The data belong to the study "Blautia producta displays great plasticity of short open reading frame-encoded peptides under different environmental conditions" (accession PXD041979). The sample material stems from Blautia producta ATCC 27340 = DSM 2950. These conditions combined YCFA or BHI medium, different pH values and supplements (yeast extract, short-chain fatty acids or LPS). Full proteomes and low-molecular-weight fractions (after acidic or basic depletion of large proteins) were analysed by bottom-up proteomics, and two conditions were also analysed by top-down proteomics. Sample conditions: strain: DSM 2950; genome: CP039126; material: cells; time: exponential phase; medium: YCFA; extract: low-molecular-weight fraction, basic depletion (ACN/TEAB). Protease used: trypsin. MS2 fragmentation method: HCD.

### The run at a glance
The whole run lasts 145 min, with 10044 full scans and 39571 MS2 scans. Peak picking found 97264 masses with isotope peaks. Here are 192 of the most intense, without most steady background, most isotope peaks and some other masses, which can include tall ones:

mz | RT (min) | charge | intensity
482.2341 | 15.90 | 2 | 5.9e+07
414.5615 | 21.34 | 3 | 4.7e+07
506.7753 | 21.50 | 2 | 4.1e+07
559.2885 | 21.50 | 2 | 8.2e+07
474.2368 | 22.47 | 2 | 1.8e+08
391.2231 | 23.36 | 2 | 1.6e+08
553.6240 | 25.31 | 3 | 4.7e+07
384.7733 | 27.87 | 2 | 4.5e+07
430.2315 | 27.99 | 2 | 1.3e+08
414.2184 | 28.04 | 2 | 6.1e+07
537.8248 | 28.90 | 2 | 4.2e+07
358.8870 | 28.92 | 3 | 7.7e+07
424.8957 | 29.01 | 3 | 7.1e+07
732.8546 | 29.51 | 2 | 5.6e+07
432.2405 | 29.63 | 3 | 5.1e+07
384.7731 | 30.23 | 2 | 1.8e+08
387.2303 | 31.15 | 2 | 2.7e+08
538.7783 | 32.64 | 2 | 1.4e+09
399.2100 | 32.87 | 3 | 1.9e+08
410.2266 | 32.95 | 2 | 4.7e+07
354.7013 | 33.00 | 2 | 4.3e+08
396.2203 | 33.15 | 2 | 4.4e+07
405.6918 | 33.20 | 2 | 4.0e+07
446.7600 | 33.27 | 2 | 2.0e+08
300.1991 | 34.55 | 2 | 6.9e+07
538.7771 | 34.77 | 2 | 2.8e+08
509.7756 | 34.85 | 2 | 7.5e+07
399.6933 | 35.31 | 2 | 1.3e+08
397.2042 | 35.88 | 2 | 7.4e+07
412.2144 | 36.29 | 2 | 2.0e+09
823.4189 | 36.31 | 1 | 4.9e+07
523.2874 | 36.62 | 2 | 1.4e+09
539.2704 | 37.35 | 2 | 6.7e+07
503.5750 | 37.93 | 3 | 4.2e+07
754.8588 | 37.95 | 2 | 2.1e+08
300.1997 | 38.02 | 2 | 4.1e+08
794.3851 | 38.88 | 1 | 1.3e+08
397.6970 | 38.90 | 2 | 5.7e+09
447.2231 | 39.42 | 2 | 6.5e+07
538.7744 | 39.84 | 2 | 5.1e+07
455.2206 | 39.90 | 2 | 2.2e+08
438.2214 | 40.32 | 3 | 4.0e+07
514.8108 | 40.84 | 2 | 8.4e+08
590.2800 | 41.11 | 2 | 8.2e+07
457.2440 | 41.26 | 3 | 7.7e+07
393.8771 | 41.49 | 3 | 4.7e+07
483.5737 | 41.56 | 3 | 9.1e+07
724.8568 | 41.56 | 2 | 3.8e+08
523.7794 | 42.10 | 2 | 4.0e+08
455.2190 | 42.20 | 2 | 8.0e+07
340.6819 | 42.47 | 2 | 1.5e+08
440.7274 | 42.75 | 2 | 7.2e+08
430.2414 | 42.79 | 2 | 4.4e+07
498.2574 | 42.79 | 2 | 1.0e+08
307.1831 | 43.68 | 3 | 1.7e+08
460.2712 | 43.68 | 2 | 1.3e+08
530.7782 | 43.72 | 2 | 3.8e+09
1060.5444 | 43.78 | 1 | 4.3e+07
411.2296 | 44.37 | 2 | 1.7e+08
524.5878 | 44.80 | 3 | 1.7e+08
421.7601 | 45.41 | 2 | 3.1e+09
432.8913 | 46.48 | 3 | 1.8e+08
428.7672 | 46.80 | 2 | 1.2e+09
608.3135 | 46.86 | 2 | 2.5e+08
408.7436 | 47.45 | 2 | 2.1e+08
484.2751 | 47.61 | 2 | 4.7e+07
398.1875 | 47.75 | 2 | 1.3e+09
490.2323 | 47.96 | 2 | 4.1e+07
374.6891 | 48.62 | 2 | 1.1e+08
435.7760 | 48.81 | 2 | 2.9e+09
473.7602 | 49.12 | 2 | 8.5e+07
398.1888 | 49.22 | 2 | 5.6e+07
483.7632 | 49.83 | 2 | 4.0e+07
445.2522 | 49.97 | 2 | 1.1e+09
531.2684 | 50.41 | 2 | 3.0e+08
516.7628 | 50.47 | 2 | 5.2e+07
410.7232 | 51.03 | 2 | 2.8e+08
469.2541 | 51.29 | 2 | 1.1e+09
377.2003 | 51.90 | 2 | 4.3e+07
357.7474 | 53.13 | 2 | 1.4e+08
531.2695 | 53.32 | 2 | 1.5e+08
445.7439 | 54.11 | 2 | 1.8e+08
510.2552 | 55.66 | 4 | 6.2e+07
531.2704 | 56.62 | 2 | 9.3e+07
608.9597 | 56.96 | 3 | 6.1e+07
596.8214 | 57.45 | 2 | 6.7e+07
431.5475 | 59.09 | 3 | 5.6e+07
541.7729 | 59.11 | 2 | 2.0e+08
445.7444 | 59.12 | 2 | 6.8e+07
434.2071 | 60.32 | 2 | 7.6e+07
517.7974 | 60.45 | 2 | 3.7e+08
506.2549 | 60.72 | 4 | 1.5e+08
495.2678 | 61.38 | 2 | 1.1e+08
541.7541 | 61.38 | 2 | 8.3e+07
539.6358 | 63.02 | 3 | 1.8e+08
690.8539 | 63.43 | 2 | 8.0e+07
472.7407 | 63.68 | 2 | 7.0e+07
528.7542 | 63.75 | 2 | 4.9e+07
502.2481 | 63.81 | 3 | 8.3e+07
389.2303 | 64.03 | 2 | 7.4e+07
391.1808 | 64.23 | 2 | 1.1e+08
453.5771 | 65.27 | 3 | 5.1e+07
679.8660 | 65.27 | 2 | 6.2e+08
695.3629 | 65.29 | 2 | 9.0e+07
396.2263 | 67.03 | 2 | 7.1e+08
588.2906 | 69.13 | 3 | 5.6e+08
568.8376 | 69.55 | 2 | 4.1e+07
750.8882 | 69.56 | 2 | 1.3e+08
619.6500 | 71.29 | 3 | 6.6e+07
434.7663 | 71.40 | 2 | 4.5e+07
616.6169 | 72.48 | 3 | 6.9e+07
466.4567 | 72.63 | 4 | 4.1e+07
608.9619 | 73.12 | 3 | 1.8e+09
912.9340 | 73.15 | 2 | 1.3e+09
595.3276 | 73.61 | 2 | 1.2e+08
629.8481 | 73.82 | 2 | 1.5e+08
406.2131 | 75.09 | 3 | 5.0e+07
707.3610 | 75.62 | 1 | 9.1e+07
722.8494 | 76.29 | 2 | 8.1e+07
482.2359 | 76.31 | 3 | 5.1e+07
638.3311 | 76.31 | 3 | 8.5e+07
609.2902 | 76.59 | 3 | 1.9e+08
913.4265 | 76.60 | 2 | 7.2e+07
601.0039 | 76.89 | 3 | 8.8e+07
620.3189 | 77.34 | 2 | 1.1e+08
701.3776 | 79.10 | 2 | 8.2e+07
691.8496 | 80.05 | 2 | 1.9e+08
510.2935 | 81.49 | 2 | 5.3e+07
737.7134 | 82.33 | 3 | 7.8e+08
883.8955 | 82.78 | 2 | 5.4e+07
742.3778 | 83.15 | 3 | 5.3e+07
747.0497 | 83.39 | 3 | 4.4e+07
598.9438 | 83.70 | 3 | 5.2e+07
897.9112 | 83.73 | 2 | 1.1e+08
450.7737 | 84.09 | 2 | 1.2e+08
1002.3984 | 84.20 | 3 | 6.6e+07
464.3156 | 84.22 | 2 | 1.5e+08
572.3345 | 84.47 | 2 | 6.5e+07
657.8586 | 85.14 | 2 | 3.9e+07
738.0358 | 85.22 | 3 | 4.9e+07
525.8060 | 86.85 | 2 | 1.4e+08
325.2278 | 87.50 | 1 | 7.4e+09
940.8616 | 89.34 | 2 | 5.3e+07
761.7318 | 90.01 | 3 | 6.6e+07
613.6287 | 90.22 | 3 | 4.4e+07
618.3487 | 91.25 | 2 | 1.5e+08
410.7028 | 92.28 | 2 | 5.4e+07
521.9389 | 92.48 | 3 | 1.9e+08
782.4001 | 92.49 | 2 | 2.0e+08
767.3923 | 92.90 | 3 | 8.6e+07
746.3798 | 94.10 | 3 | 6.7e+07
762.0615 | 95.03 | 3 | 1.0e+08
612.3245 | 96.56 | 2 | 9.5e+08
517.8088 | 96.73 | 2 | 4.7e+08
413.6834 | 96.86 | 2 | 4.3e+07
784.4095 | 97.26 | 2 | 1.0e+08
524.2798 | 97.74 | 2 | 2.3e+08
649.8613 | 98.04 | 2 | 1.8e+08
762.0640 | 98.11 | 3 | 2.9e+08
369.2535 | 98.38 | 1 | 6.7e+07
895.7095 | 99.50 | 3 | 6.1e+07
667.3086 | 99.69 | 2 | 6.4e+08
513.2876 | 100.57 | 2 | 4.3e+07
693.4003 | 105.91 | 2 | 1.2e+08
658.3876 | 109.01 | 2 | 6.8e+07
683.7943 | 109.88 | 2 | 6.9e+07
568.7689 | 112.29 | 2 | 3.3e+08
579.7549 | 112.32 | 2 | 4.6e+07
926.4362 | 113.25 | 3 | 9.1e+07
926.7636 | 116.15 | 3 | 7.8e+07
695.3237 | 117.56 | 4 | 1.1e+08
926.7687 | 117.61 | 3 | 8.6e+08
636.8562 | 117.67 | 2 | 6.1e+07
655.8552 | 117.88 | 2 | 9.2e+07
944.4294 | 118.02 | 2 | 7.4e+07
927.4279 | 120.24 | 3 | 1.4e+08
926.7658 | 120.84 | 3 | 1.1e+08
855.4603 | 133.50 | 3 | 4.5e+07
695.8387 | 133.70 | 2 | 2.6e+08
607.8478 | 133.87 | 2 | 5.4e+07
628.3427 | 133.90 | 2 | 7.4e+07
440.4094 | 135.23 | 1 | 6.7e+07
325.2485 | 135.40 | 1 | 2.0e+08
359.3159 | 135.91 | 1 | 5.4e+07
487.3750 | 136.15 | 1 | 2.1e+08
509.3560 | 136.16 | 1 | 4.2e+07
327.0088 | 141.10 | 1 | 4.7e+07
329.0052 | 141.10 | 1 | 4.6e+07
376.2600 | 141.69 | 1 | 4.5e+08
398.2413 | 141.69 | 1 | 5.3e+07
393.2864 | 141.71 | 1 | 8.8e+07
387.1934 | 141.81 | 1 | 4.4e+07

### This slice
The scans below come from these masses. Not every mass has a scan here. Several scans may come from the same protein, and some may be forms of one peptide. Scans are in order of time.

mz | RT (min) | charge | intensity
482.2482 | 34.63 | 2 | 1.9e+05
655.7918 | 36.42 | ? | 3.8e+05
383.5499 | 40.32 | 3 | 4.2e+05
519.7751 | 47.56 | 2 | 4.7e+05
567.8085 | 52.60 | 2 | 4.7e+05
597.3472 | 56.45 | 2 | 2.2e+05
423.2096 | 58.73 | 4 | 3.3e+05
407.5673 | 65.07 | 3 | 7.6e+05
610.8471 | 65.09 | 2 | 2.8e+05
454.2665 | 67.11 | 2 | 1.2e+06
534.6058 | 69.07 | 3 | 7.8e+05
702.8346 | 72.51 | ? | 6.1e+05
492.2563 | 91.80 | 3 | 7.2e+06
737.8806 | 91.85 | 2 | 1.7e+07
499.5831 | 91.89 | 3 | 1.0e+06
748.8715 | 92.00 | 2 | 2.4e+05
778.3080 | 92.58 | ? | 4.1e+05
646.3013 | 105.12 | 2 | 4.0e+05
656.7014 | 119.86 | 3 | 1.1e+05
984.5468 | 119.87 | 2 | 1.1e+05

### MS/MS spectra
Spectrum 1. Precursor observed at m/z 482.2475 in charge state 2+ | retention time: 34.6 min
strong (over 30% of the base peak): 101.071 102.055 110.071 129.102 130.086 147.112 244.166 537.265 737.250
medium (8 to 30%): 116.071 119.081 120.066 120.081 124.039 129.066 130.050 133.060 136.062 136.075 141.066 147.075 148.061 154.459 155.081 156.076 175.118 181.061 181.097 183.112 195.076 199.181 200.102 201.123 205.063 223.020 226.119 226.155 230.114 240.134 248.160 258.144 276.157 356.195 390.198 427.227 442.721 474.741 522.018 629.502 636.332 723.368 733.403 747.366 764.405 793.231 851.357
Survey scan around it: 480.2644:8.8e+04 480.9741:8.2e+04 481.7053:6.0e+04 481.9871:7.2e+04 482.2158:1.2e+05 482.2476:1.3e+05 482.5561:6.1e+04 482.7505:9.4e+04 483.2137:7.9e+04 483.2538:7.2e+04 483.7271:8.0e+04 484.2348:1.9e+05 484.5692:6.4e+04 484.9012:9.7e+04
Annotation: 147.112 y1 +K; 390.198 y4 +GAD; 537.265 y5 +F; 636.332 y6 +V; 129.066 b2 +AG; 200.102 b3 +A; 427.227 b5 +QV; 129.102 y1-H2O; 130.086 y1-NH3; 747.366 y7-NH3; 101.071 a2; 120.081 Imm-F
Proposed peptide: AGAQVFGADK (99%)

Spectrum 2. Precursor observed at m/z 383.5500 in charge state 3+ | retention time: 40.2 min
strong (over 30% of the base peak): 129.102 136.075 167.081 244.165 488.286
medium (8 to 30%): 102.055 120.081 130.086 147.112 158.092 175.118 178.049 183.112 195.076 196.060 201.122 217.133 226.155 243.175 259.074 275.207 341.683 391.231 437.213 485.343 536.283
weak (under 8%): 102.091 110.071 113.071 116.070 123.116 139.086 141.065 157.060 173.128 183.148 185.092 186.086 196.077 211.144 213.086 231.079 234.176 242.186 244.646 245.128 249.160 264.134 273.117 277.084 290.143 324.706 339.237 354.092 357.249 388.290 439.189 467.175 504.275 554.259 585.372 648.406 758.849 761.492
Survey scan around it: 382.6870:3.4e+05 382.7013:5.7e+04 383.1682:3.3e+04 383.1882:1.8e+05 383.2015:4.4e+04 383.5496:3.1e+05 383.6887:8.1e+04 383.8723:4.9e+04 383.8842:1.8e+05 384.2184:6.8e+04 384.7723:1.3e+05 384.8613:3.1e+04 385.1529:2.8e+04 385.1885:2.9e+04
Annotation: 147.112 y1 +K; 275.207 y2 +K; 388.290 y3 +L; 485.343 y4 +P; 243.175 y4^2; 648.406 y5 +Y; 324.706 y5^2; 761.492 y6 +L; 186.086 b2 +NA; 273.117 b3 +S; 129.102 y1-H2O; 130.086 y1-NH3; 158.092 a2; 339.237 internal-PLK; 136.075 Imm-Y
Proposed peptide: NASDLYPLKK (99%)

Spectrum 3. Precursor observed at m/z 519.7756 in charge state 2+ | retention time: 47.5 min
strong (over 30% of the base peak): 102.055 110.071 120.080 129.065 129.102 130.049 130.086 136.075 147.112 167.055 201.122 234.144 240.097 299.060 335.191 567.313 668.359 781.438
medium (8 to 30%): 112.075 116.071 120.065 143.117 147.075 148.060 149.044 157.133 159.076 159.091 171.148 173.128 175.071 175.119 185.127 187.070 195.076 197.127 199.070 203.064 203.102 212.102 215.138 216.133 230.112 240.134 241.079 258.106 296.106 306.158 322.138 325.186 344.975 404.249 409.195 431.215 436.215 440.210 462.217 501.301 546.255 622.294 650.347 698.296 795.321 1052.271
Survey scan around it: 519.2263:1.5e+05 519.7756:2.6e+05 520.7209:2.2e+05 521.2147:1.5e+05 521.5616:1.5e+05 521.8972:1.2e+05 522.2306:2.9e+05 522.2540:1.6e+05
Annotation: 147.112 y1 +K; 234.144 y2 +S; 404.249 y4 +GL; 567.313 y5 +Y; 668.359 y6 +T; 781.438 y7 +I; 258.106 b2 +EQ; 129.102 y1-H2O; 130.086 y1-NH3; 216.133 y2-H2O; 650.347 y6-H2O; 240.097 b2-H2O; 241.079 b2-NH3; 102.055 a1; 230.112 a2; 322.138 internal-TYG; 136.075 Imm-Y
Proposed peptide: EQITYGLSK (99%)

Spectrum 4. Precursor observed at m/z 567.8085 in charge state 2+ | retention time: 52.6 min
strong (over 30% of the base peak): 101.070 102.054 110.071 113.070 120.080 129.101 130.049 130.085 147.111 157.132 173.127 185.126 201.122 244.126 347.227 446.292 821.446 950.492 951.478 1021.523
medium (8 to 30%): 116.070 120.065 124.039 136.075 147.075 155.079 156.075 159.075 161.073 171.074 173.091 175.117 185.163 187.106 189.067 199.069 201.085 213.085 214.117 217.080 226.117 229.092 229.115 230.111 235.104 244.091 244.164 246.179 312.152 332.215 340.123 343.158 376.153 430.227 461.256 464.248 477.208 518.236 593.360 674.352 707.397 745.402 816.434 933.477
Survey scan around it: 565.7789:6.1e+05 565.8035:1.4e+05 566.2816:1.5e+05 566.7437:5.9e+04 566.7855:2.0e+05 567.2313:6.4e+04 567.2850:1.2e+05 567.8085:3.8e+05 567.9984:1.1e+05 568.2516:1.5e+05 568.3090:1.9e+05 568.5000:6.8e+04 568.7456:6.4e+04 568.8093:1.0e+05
Annotation: 147.111 y1 +K; 246.179 y2 +V; 347.227 y3 +T; 446.292 y4 +V; 593.360 y5 +F; 707.397 y6 +N; 821.446 y7 +N; 950.492 y8 +E; 1021.523 y9 +A; 185.126 b2 +IA; 129.101 y1-H2O; 130.085 y1-NH3; 157.132 a2; 102.054 Imm-E; 120.080 Imm-F
Proposed peptide: IAENNFVTVK (90%)

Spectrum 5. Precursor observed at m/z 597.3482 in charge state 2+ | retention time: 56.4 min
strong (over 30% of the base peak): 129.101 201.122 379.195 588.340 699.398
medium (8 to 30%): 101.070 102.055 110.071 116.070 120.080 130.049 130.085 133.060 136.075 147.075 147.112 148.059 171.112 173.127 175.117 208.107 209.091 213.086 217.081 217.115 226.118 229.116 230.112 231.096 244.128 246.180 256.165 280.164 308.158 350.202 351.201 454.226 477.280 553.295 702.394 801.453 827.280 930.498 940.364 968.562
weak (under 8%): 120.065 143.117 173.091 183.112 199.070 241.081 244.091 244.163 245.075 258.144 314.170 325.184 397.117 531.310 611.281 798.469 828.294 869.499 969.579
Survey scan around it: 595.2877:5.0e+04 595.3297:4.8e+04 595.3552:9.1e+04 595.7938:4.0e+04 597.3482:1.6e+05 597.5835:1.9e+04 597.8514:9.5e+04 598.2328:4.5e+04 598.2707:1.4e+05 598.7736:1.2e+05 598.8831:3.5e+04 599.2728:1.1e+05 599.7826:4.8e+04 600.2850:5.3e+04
Annotation: 147.112 y1 +K; 246.180 y2 +V; 531.310 y5 +GVE; 699.398 y7 +PA; 350.202 y7^2; 798.469 y8 +V; 869.499 y9 +A; 968.562 y10 +V; 226.118 b2 +QP; 325.184 b3 +V; 129.101 y1-H2O; 130.085 y1-NH3; 208.107 b2-H2O; 209.091 b2-NH3; 308.158 b3-NH3; 379.195 b4-NH3; 477.280 b5-H2O; 702.394 b8-H2O; 801.453 b9-H2O; 930.498 b10-H2O; 101.070 a1; 588.340 prec-H2O^2; 143.117 internal-VA-CO; 171.112 internal-VA; 201.122 internal-VE-CO; 229.116 internal-VE; 454.226 internal-PAGVE; 553.295 internal-PAGVEV; 102.055 Imm-E
Proposed peptide: QPVAVPAGVEVK (99%)

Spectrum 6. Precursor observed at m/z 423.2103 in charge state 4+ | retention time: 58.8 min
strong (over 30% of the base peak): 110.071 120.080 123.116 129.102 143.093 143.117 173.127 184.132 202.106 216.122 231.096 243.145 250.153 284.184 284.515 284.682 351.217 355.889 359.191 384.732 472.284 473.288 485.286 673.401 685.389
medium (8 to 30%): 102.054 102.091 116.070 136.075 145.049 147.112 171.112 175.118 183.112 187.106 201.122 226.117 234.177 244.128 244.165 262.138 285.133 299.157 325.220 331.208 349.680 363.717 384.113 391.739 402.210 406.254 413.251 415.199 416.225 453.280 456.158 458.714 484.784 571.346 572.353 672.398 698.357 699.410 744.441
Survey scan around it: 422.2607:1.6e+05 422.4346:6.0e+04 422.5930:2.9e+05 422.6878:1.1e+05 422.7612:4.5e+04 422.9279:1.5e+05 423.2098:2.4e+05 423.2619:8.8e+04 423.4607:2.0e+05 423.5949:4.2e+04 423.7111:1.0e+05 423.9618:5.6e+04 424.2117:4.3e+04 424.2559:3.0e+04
Annotation: 175.118 y1 +R; 331.208 y3 +GV; 299.157 y5^2 +HE; 698.357 y6 +T; 349.680 y6^2; 415.199 y7^2 +M; 458.714 y8^2 +S; 102.054 Imm-E; 110.071 Imm-H; 120.080 Imm-F
Proposed peptide: AFHFGTLSMTHEGVR (90%)

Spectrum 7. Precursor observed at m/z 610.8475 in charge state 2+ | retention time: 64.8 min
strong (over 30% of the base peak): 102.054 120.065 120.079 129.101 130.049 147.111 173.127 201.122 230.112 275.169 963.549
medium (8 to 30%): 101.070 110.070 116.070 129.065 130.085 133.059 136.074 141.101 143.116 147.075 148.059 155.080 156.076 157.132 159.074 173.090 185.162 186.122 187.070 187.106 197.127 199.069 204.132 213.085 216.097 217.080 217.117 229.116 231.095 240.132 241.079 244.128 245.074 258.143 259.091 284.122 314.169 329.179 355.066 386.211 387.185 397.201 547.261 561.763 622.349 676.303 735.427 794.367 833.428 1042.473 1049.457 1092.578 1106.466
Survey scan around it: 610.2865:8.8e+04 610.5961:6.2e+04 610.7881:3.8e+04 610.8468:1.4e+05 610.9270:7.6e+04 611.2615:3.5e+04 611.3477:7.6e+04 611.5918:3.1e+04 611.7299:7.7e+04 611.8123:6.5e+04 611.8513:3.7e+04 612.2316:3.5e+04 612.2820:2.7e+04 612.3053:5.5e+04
Annotation: 147.111 y1 +K; 204.132 y2 +G; 275.169 y3 +A; 622.349 y6 +SFI; 735.427 y7 +L; 963.549 y9 +EV; 1092.578 y10 +E; 258.143 b2 +KE; 387.185 b3 +E; 833.428 b7; 129.101 y1-H2O; 130.085 y1-NH3; 186.122 y2-H2O; 187.106 y2-NH3; 240.132 b2-H2O; 102.054 Imm-E; 120.079 Imm-F
Proposed peptide: KEEVLSFIAGK (99%)

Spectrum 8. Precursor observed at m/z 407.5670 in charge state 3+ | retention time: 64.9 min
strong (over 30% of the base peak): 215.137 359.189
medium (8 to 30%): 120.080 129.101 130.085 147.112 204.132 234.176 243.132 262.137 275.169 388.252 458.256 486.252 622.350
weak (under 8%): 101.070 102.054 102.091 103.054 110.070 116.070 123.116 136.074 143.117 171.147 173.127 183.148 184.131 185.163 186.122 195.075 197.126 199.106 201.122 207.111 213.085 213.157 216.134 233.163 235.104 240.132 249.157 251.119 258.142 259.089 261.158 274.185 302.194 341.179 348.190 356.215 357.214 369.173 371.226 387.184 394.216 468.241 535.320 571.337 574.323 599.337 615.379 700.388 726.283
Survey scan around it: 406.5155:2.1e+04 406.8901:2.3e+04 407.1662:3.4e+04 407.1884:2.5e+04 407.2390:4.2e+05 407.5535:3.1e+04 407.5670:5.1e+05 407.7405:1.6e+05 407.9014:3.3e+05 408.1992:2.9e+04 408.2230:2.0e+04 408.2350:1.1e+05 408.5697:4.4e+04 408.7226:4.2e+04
Same neutral mass as scan 7, in a different charge state and at about the same time. The peaks in common include scan 7's b2, b3, y1, y2, y3 and y6.
Annotation: 147.112 y1 +K; 204.132 y2 +G; 275.169 y3 +A; 388.252 y4 +I; 535.320 y5 +F; 622.350 y6 +S; 258.142 b2 +KE; 387.184 b3 +E; 486.252 b4 +V; 599.337 b5 +L; 129.101 y1-H2O; 130.085 y1-NH3; 186.122 y2-H2O; 371.226 y4-NH3; 240.132 b2-H2O; 369.173 b3-H2O; 468.241 b4-H2O; 359.189 a3; 458.256 a4; 571.337 a5; 173.127 internal-LS-CO; 185.163 internal-VL-CO; 201.122 internal-LS; 207.111 internal-SF-CO; 213.157 internal-VL; 233.163 internal-FI-CO; 235.104 internal-SF; 259.089 internal-EE; 261.158 internal-FI; 348.190 internal-LSF; 102.054 Imm-E; 120.080 Imm-F
Proposed peptide: KEEVLSFIAGK (99%)

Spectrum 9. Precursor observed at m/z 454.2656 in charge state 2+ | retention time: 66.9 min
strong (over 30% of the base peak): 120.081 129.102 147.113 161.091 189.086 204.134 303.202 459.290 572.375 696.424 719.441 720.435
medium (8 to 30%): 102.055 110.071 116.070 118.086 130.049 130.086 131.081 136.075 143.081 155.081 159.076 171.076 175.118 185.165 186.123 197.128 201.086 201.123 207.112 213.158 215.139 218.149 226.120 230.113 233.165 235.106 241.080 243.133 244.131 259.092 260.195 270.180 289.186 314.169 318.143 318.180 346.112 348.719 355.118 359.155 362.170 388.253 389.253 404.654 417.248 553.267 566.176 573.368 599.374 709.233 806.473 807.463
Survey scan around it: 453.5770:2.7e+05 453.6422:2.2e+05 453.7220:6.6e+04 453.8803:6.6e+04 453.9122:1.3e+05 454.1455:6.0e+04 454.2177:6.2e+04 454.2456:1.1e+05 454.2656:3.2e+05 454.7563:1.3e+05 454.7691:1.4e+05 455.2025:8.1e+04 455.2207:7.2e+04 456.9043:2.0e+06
Annotation: 147.113 y1 +K; 204.134 y2 +G; 303.202 y3 +V; 459.290 y5 +GV; 572.375 y6 +L; 719.441 y7 +F; 806.473 y8 +S; 189.086 b2 +TS; 129.102 y1-H2O; 130.086 y1-NH3; 186.123 y2-H2O; 171.076 b2-H2O; 318.143 b3-H2O; 161.091 a2; 207.112 internal-SF-CO; 235.106 internal-SF; 270.180 internal-LGV; 318.180 internal-FLG; 417.248 internal-FLGV; 120.081 Imm-F
Proposed peptide: TSFLGVVGK (99%)
Likely co-fragmented peptide: SAAELQEELVAAK (3+), giving 159.076 b2; 218.149 y2; 230.113 b3; 289.186 y3; 359.155 b4; 388.253 y4

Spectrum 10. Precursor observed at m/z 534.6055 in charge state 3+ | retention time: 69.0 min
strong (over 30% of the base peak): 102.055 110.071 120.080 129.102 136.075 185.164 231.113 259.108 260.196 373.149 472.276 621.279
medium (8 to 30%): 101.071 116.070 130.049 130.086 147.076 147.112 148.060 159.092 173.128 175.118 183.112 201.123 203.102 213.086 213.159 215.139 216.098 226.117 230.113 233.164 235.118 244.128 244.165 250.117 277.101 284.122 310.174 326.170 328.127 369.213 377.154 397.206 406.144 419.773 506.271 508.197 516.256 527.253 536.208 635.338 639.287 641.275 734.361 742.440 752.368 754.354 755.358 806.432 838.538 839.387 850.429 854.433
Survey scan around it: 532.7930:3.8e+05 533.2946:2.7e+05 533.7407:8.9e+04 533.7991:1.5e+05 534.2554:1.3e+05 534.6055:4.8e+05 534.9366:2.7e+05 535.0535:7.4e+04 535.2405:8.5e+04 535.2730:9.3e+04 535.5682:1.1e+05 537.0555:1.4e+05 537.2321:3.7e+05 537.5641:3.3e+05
Annotation: 147.112 y1 +K; 260.196 y2 +L; 472.276 y4 +PD; 635.338 y5 +Y; 850.429 y7 +SQ; 639.287 b6; 752.368 b7 +L; 129.102 y1-H2O; 130.086 y1-NH3; 377.154 b4-H2O; 508.197 b5-H2O; 621.279 b6-H2O; 734.361 b7-H2O; 102.055 a1; 230.113 a3; 326.170 internal-PDL; 101.071 Imm-Q; 110.071 Imm-H; 136.075 Imm-Y
Proposed peptide: EGAHMLLSQYPDLK (90%)

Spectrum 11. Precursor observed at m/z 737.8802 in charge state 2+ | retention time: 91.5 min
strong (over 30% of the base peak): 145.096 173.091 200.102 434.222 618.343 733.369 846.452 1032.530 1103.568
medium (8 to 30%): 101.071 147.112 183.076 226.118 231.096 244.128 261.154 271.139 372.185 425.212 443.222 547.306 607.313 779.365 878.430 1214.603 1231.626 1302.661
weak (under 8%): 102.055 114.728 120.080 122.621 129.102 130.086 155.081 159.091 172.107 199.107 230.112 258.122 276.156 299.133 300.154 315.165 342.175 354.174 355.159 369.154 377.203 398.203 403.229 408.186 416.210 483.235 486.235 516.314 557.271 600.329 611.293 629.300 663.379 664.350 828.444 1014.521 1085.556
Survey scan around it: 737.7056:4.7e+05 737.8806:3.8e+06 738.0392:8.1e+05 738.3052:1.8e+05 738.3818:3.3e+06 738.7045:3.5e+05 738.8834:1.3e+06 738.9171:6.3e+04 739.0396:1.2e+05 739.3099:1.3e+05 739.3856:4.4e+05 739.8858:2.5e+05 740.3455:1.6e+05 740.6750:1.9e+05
Annotation: 147.112 y1 +K; 276.156 y2 +E; 377.203 y3 +T; 434.222 y4 +G; 547.306 y5 +L; 618.343 y6 +A; 733.369 y7 +D; 846.452 y8 +L; 1032.530 y9 +W; 1103.568 y10 +A; 1231.626 y11 +Q; 1302.661 y12 +A; 173.091 b2 +TA; 244.128 b3 +A; 372.185 b4 +Q; 443.222 b5 +A; 629.300 b6 +W; 129.102 y1-H2O; 130.086 y1-NH3; 416.210 y4-H2O; 600.329 y6-H2O; 828.444 y8-H2O; 1014.521 y9-H2O; 1085.556 y10-H2O; 1214.603 y11-NH3; 607.313 y11-H2O^2; 155.081 b2-H2O; 226.118 b3-H2O; 354.174 b4-H2O; 355.159 b4-NH3; 425.212 b5-H2O; 611.293 b6-H2O; 145.096 a2; 172.107 internal-AQ-CO; 200.102 internal-AQ; 231.096 internal-TE; 258.122 internal-AW; 271.139 internal-AAQ; 342.175 internal-AAQA; 486.235 internal-AWLD; 101.071 Imm-Q; 102.055 Imm-E; 159.091 Imm-W
Proposed peptide: TAAQAWLDALGTEK (99%)
Likely co-fragmented peptide: LGEHNIDVLEGNEQFINAAK (3+), giving 300.154 b3; 403.229 y4; 516.314 y5; 663.379 y6; 779.365 b7; 878.430 b8

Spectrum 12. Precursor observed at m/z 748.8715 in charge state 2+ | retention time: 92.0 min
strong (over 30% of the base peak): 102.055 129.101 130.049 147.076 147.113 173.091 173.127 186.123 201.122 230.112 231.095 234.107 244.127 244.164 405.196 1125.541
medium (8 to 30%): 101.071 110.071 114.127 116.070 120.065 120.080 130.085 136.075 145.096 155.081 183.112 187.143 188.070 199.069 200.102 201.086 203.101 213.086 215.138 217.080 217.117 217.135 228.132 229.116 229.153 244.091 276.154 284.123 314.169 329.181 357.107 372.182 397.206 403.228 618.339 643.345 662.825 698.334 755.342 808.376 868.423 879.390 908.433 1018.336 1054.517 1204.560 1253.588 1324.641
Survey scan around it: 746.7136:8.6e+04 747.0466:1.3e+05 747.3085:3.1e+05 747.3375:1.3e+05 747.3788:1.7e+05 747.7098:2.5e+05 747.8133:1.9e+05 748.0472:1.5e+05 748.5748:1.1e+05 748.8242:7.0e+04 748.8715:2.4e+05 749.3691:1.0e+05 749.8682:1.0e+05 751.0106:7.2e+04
Against scan 11, the neutral mass is about 21.98 Da heavier. Shared peaks include scan 11's b2, b3, b4, y1, y2 and y6. Moved by the same mass: that scan's y7 to 755.342, y8 to 868.423, y9 to 1054.517, y10 to 1125.541, y11 to 1253.588.
Annotation: 147.113 y1 +K; 276.154 y2 +E; 618.339 y6; 755.342 y7 +D(+21.98); 868.423 y8 +L; 1054.517 y9 +W; 1125.541 y10 +A; 1253.588 y11 +Q; 1324.641 y12 +A; 662.825 y12^2; 698.334 y13^2 +A; 173.091 b2 +TA; 244.127 b3 +A; 372.182 b4 +Q; 879.390 b8; 129.101 y1-H2O; 130.085 y1-NH3; 155.081 b2-H2O; 1204.560 b12-NH3; 145.096 a2; 101.071 Imm-Q; 102.055 Imm-E
Proposed peptide: TAAQAWLDALGTEK + a sodium ion in place of a proton (+21.982 Da) (site open) (90%)

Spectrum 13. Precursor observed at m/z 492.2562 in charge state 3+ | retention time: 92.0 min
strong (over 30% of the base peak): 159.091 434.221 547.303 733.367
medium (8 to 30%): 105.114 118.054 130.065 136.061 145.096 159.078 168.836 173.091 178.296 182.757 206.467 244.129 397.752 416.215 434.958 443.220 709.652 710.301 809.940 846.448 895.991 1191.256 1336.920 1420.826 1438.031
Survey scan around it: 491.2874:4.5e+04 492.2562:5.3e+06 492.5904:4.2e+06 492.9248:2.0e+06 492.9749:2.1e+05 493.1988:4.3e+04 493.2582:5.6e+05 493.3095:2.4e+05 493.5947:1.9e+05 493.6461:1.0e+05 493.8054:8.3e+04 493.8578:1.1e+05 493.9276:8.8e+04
The same neutral mass as scan 11, in a different charge state. The peaks in common include that scan's b2, b3, b5, y4, y5, y7 and y8.
Annotation: 434.221 y4; 547.303 y5 +L; 733.367 y7 +DA; 846.448 y8 +L; 173.091 b2 +TA; 244.129 b3 +A; 443.220 b5 +QA; 130.065 y2-NH3^2; 416.215 y4-H2O; 145.096 a2; 159.091 Imm-W
Proposed peptide: TAAQAWLDALGTEK (99%)

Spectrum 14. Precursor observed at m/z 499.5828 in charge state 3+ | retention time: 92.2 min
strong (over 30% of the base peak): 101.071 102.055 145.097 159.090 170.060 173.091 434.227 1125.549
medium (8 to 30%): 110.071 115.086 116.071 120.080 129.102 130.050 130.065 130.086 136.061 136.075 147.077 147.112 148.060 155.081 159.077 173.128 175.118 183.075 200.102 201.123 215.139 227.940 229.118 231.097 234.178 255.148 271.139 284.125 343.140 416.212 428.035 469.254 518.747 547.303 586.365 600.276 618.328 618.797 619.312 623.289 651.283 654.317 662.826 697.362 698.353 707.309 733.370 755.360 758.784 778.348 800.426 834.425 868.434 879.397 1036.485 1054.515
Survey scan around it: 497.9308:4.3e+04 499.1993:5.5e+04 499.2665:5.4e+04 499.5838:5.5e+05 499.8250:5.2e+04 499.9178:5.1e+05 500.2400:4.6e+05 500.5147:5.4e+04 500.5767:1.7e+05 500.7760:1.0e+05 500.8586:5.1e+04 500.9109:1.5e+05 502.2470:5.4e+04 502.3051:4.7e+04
Same neutral mass as scan 12, at another charge and at about the same time. Recurring here: scan 12's b2, b8, y1, y7, y8, y9, y10 and y12^2.
Annotation: 147.112 y1 +K; 434.227 y4 +GTE; 547.303 y5 +L; 755.360 y7 +D(+21.98)A; 868.434 y8 +L; 1054.515 y9 +W; 1125.549 y10 +A; 662.826 y12^2 +AQ; 698.353 y13^2 +A; 173.091 b2 +TA; 879.397 b8; 129.102 y1-H2O; 130.086 y1-NH3; 416.212 y4-H2O; 518.747 y9-H2O^2; 618.797 y11-NH3^2; 654.317 y12-NH3^2; 155.081 b2-H2O; 145.097 a2; 159.077 internal-GT; 200.102 internal-AQ; 231.097 internal-TE; 271.139 internal-AAQ; 101.071 Imm-Q; 102.055 Imm-E; 159.090 Imm-W
Proposed peptide: TAAQAWLDALGTEK plus a sodium ion in place of a proton (+21.982 Da), site not determined (90%)

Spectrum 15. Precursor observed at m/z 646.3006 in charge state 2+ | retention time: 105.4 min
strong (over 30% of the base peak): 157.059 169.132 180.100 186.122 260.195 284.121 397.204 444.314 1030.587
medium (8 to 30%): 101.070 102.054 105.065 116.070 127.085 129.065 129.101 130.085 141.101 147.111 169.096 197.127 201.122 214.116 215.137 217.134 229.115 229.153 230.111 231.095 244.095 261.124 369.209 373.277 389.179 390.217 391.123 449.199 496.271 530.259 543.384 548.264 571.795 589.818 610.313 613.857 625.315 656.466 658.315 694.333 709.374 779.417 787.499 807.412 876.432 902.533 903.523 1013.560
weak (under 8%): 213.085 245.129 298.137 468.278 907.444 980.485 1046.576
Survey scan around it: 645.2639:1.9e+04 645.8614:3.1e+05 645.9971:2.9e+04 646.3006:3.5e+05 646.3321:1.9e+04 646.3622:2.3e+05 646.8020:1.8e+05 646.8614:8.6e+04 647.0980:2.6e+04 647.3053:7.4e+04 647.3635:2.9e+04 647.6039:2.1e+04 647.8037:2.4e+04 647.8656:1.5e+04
Annotation: -
Proposed peptide: no confident match

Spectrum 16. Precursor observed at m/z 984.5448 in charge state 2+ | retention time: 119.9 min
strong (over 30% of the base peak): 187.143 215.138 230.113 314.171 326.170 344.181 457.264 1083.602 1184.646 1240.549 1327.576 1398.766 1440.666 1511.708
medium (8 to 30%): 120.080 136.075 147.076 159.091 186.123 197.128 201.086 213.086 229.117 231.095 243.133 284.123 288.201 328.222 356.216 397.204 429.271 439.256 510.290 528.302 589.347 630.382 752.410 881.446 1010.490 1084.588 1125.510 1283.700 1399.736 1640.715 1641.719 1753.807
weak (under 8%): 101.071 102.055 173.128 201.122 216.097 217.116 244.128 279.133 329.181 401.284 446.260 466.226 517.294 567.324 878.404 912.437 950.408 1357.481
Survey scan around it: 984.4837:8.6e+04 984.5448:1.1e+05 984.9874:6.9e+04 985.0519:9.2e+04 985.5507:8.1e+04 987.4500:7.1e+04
Annotation: 446.260 y4; 517.294 y5 +A; 630.382 y6 +L; 1083.602 y10; 1184.646 y11 +T; 1283.700 y12 +V; 215.138 b2 +LT; 344.181 b3 +E; 457.264 b4 +I; 197.128 b2-H2O; 326.170 b3-H2O; 439.256 b4-H2O; 187.143 a2; 429.271 a4; 356.216 internal-EIL; 102.055 Imm-E
Proposed peptide: LTEILDVTPNELLAGELK (99%)

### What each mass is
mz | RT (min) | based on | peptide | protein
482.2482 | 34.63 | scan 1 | AGAQVFGADK | Molecular chaperone Hsp90 (A0ABX6J937)
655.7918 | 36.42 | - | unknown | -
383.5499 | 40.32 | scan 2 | NASDLYPLKK | Helix-turn-helix transcriptional regulator (A0ABX6JGH0)
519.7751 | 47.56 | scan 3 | EQITYGLSK | Carbohydrate kinase (A0ABX6J9F6)
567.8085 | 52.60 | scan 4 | IAENNFVTVK | rplF
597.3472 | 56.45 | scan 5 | QPVAVPAGVEVK | rplF
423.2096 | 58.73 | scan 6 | AFHFGTLSMTHEGVR | Carbohydrate kinase (A0ABX6J9F6)
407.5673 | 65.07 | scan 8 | KEEVLSFIAGK | Carbohydrate kinase (A0ABX6J9F6)
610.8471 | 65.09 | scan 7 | KEEVLSFIAGK | Carbohydrate kinase (A0ABX6J9F6)
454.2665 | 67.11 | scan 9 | TSFLGVVGK | Carbohydrate kinase (A0ABX6J9F6)
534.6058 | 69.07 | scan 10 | EGAHMLLSQYPDLK | Carbohydrate kinase (A0ABX6J9F6)
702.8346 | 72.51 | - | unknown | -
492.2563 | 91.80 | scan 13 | TAAQAWLDALGTEK | Molecular chaperone Hsp90 (A0ABX6J937)
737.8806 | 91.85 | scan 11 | TAAQAWLDALGTEK | Molecular chaperone Hsp90 (A0ABX6J937)
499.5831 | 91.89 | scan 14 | TAAQAWLDALGTEK + a sodium ion in place of a proton (+21.982 Da) (site open) | Molecular chaperone Hsp90 (A0ABX6J937)
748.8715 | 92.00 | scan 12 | TAAQAWLDALGTEK plus a sodium ion in place of a proton (+21.982 Da), site not determined | Molecular chaperone Hsp90 (A0ABX6J937)
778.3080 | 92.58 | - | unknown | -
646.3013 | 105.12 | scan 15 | unknown | -
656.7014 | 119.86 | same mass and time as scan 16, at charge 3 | LTEILDVTPNELLAGELK | Helix-turn-helix transcriptional regulator (A0ABX6JGH0)
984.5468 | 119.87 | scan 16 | LTEILDVTPNELLAGELK | Helix-turn-helix transcriptional regulator (A0ABX6JGH0)

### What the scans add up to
- Scans 1, 11, 12, 13 and 14: 2 peptides of Molecular chaperone Hsp90 (GXM18_09995, A0ABX6J937). These scans cover residues 28-41 and 71-80 of its 118 residues.
- Scans 2 and 16: 2 peptides of Helix-turn-helix transcriptional regulator (GXM18_21425, A0ABX6JGH0). These scans cover residues 53-70 and 129-138 of its 202 residues.
- Scans 3, 6, 7, 8, 9 and 10: 5 peptides of Carbohydrate kinase (GXM18_10585, A0ABX6J9F6). These scans cover residues 52-60, 131-145, 181-189, 211-224 and 312-322 of its 322 residues.
- Scans 4 and 5: 2 peptides of Large ribosomal subunit protein uL6 (rplF, A0ABX6JBS3). These scans cover residues 7-28 of its 179 residues.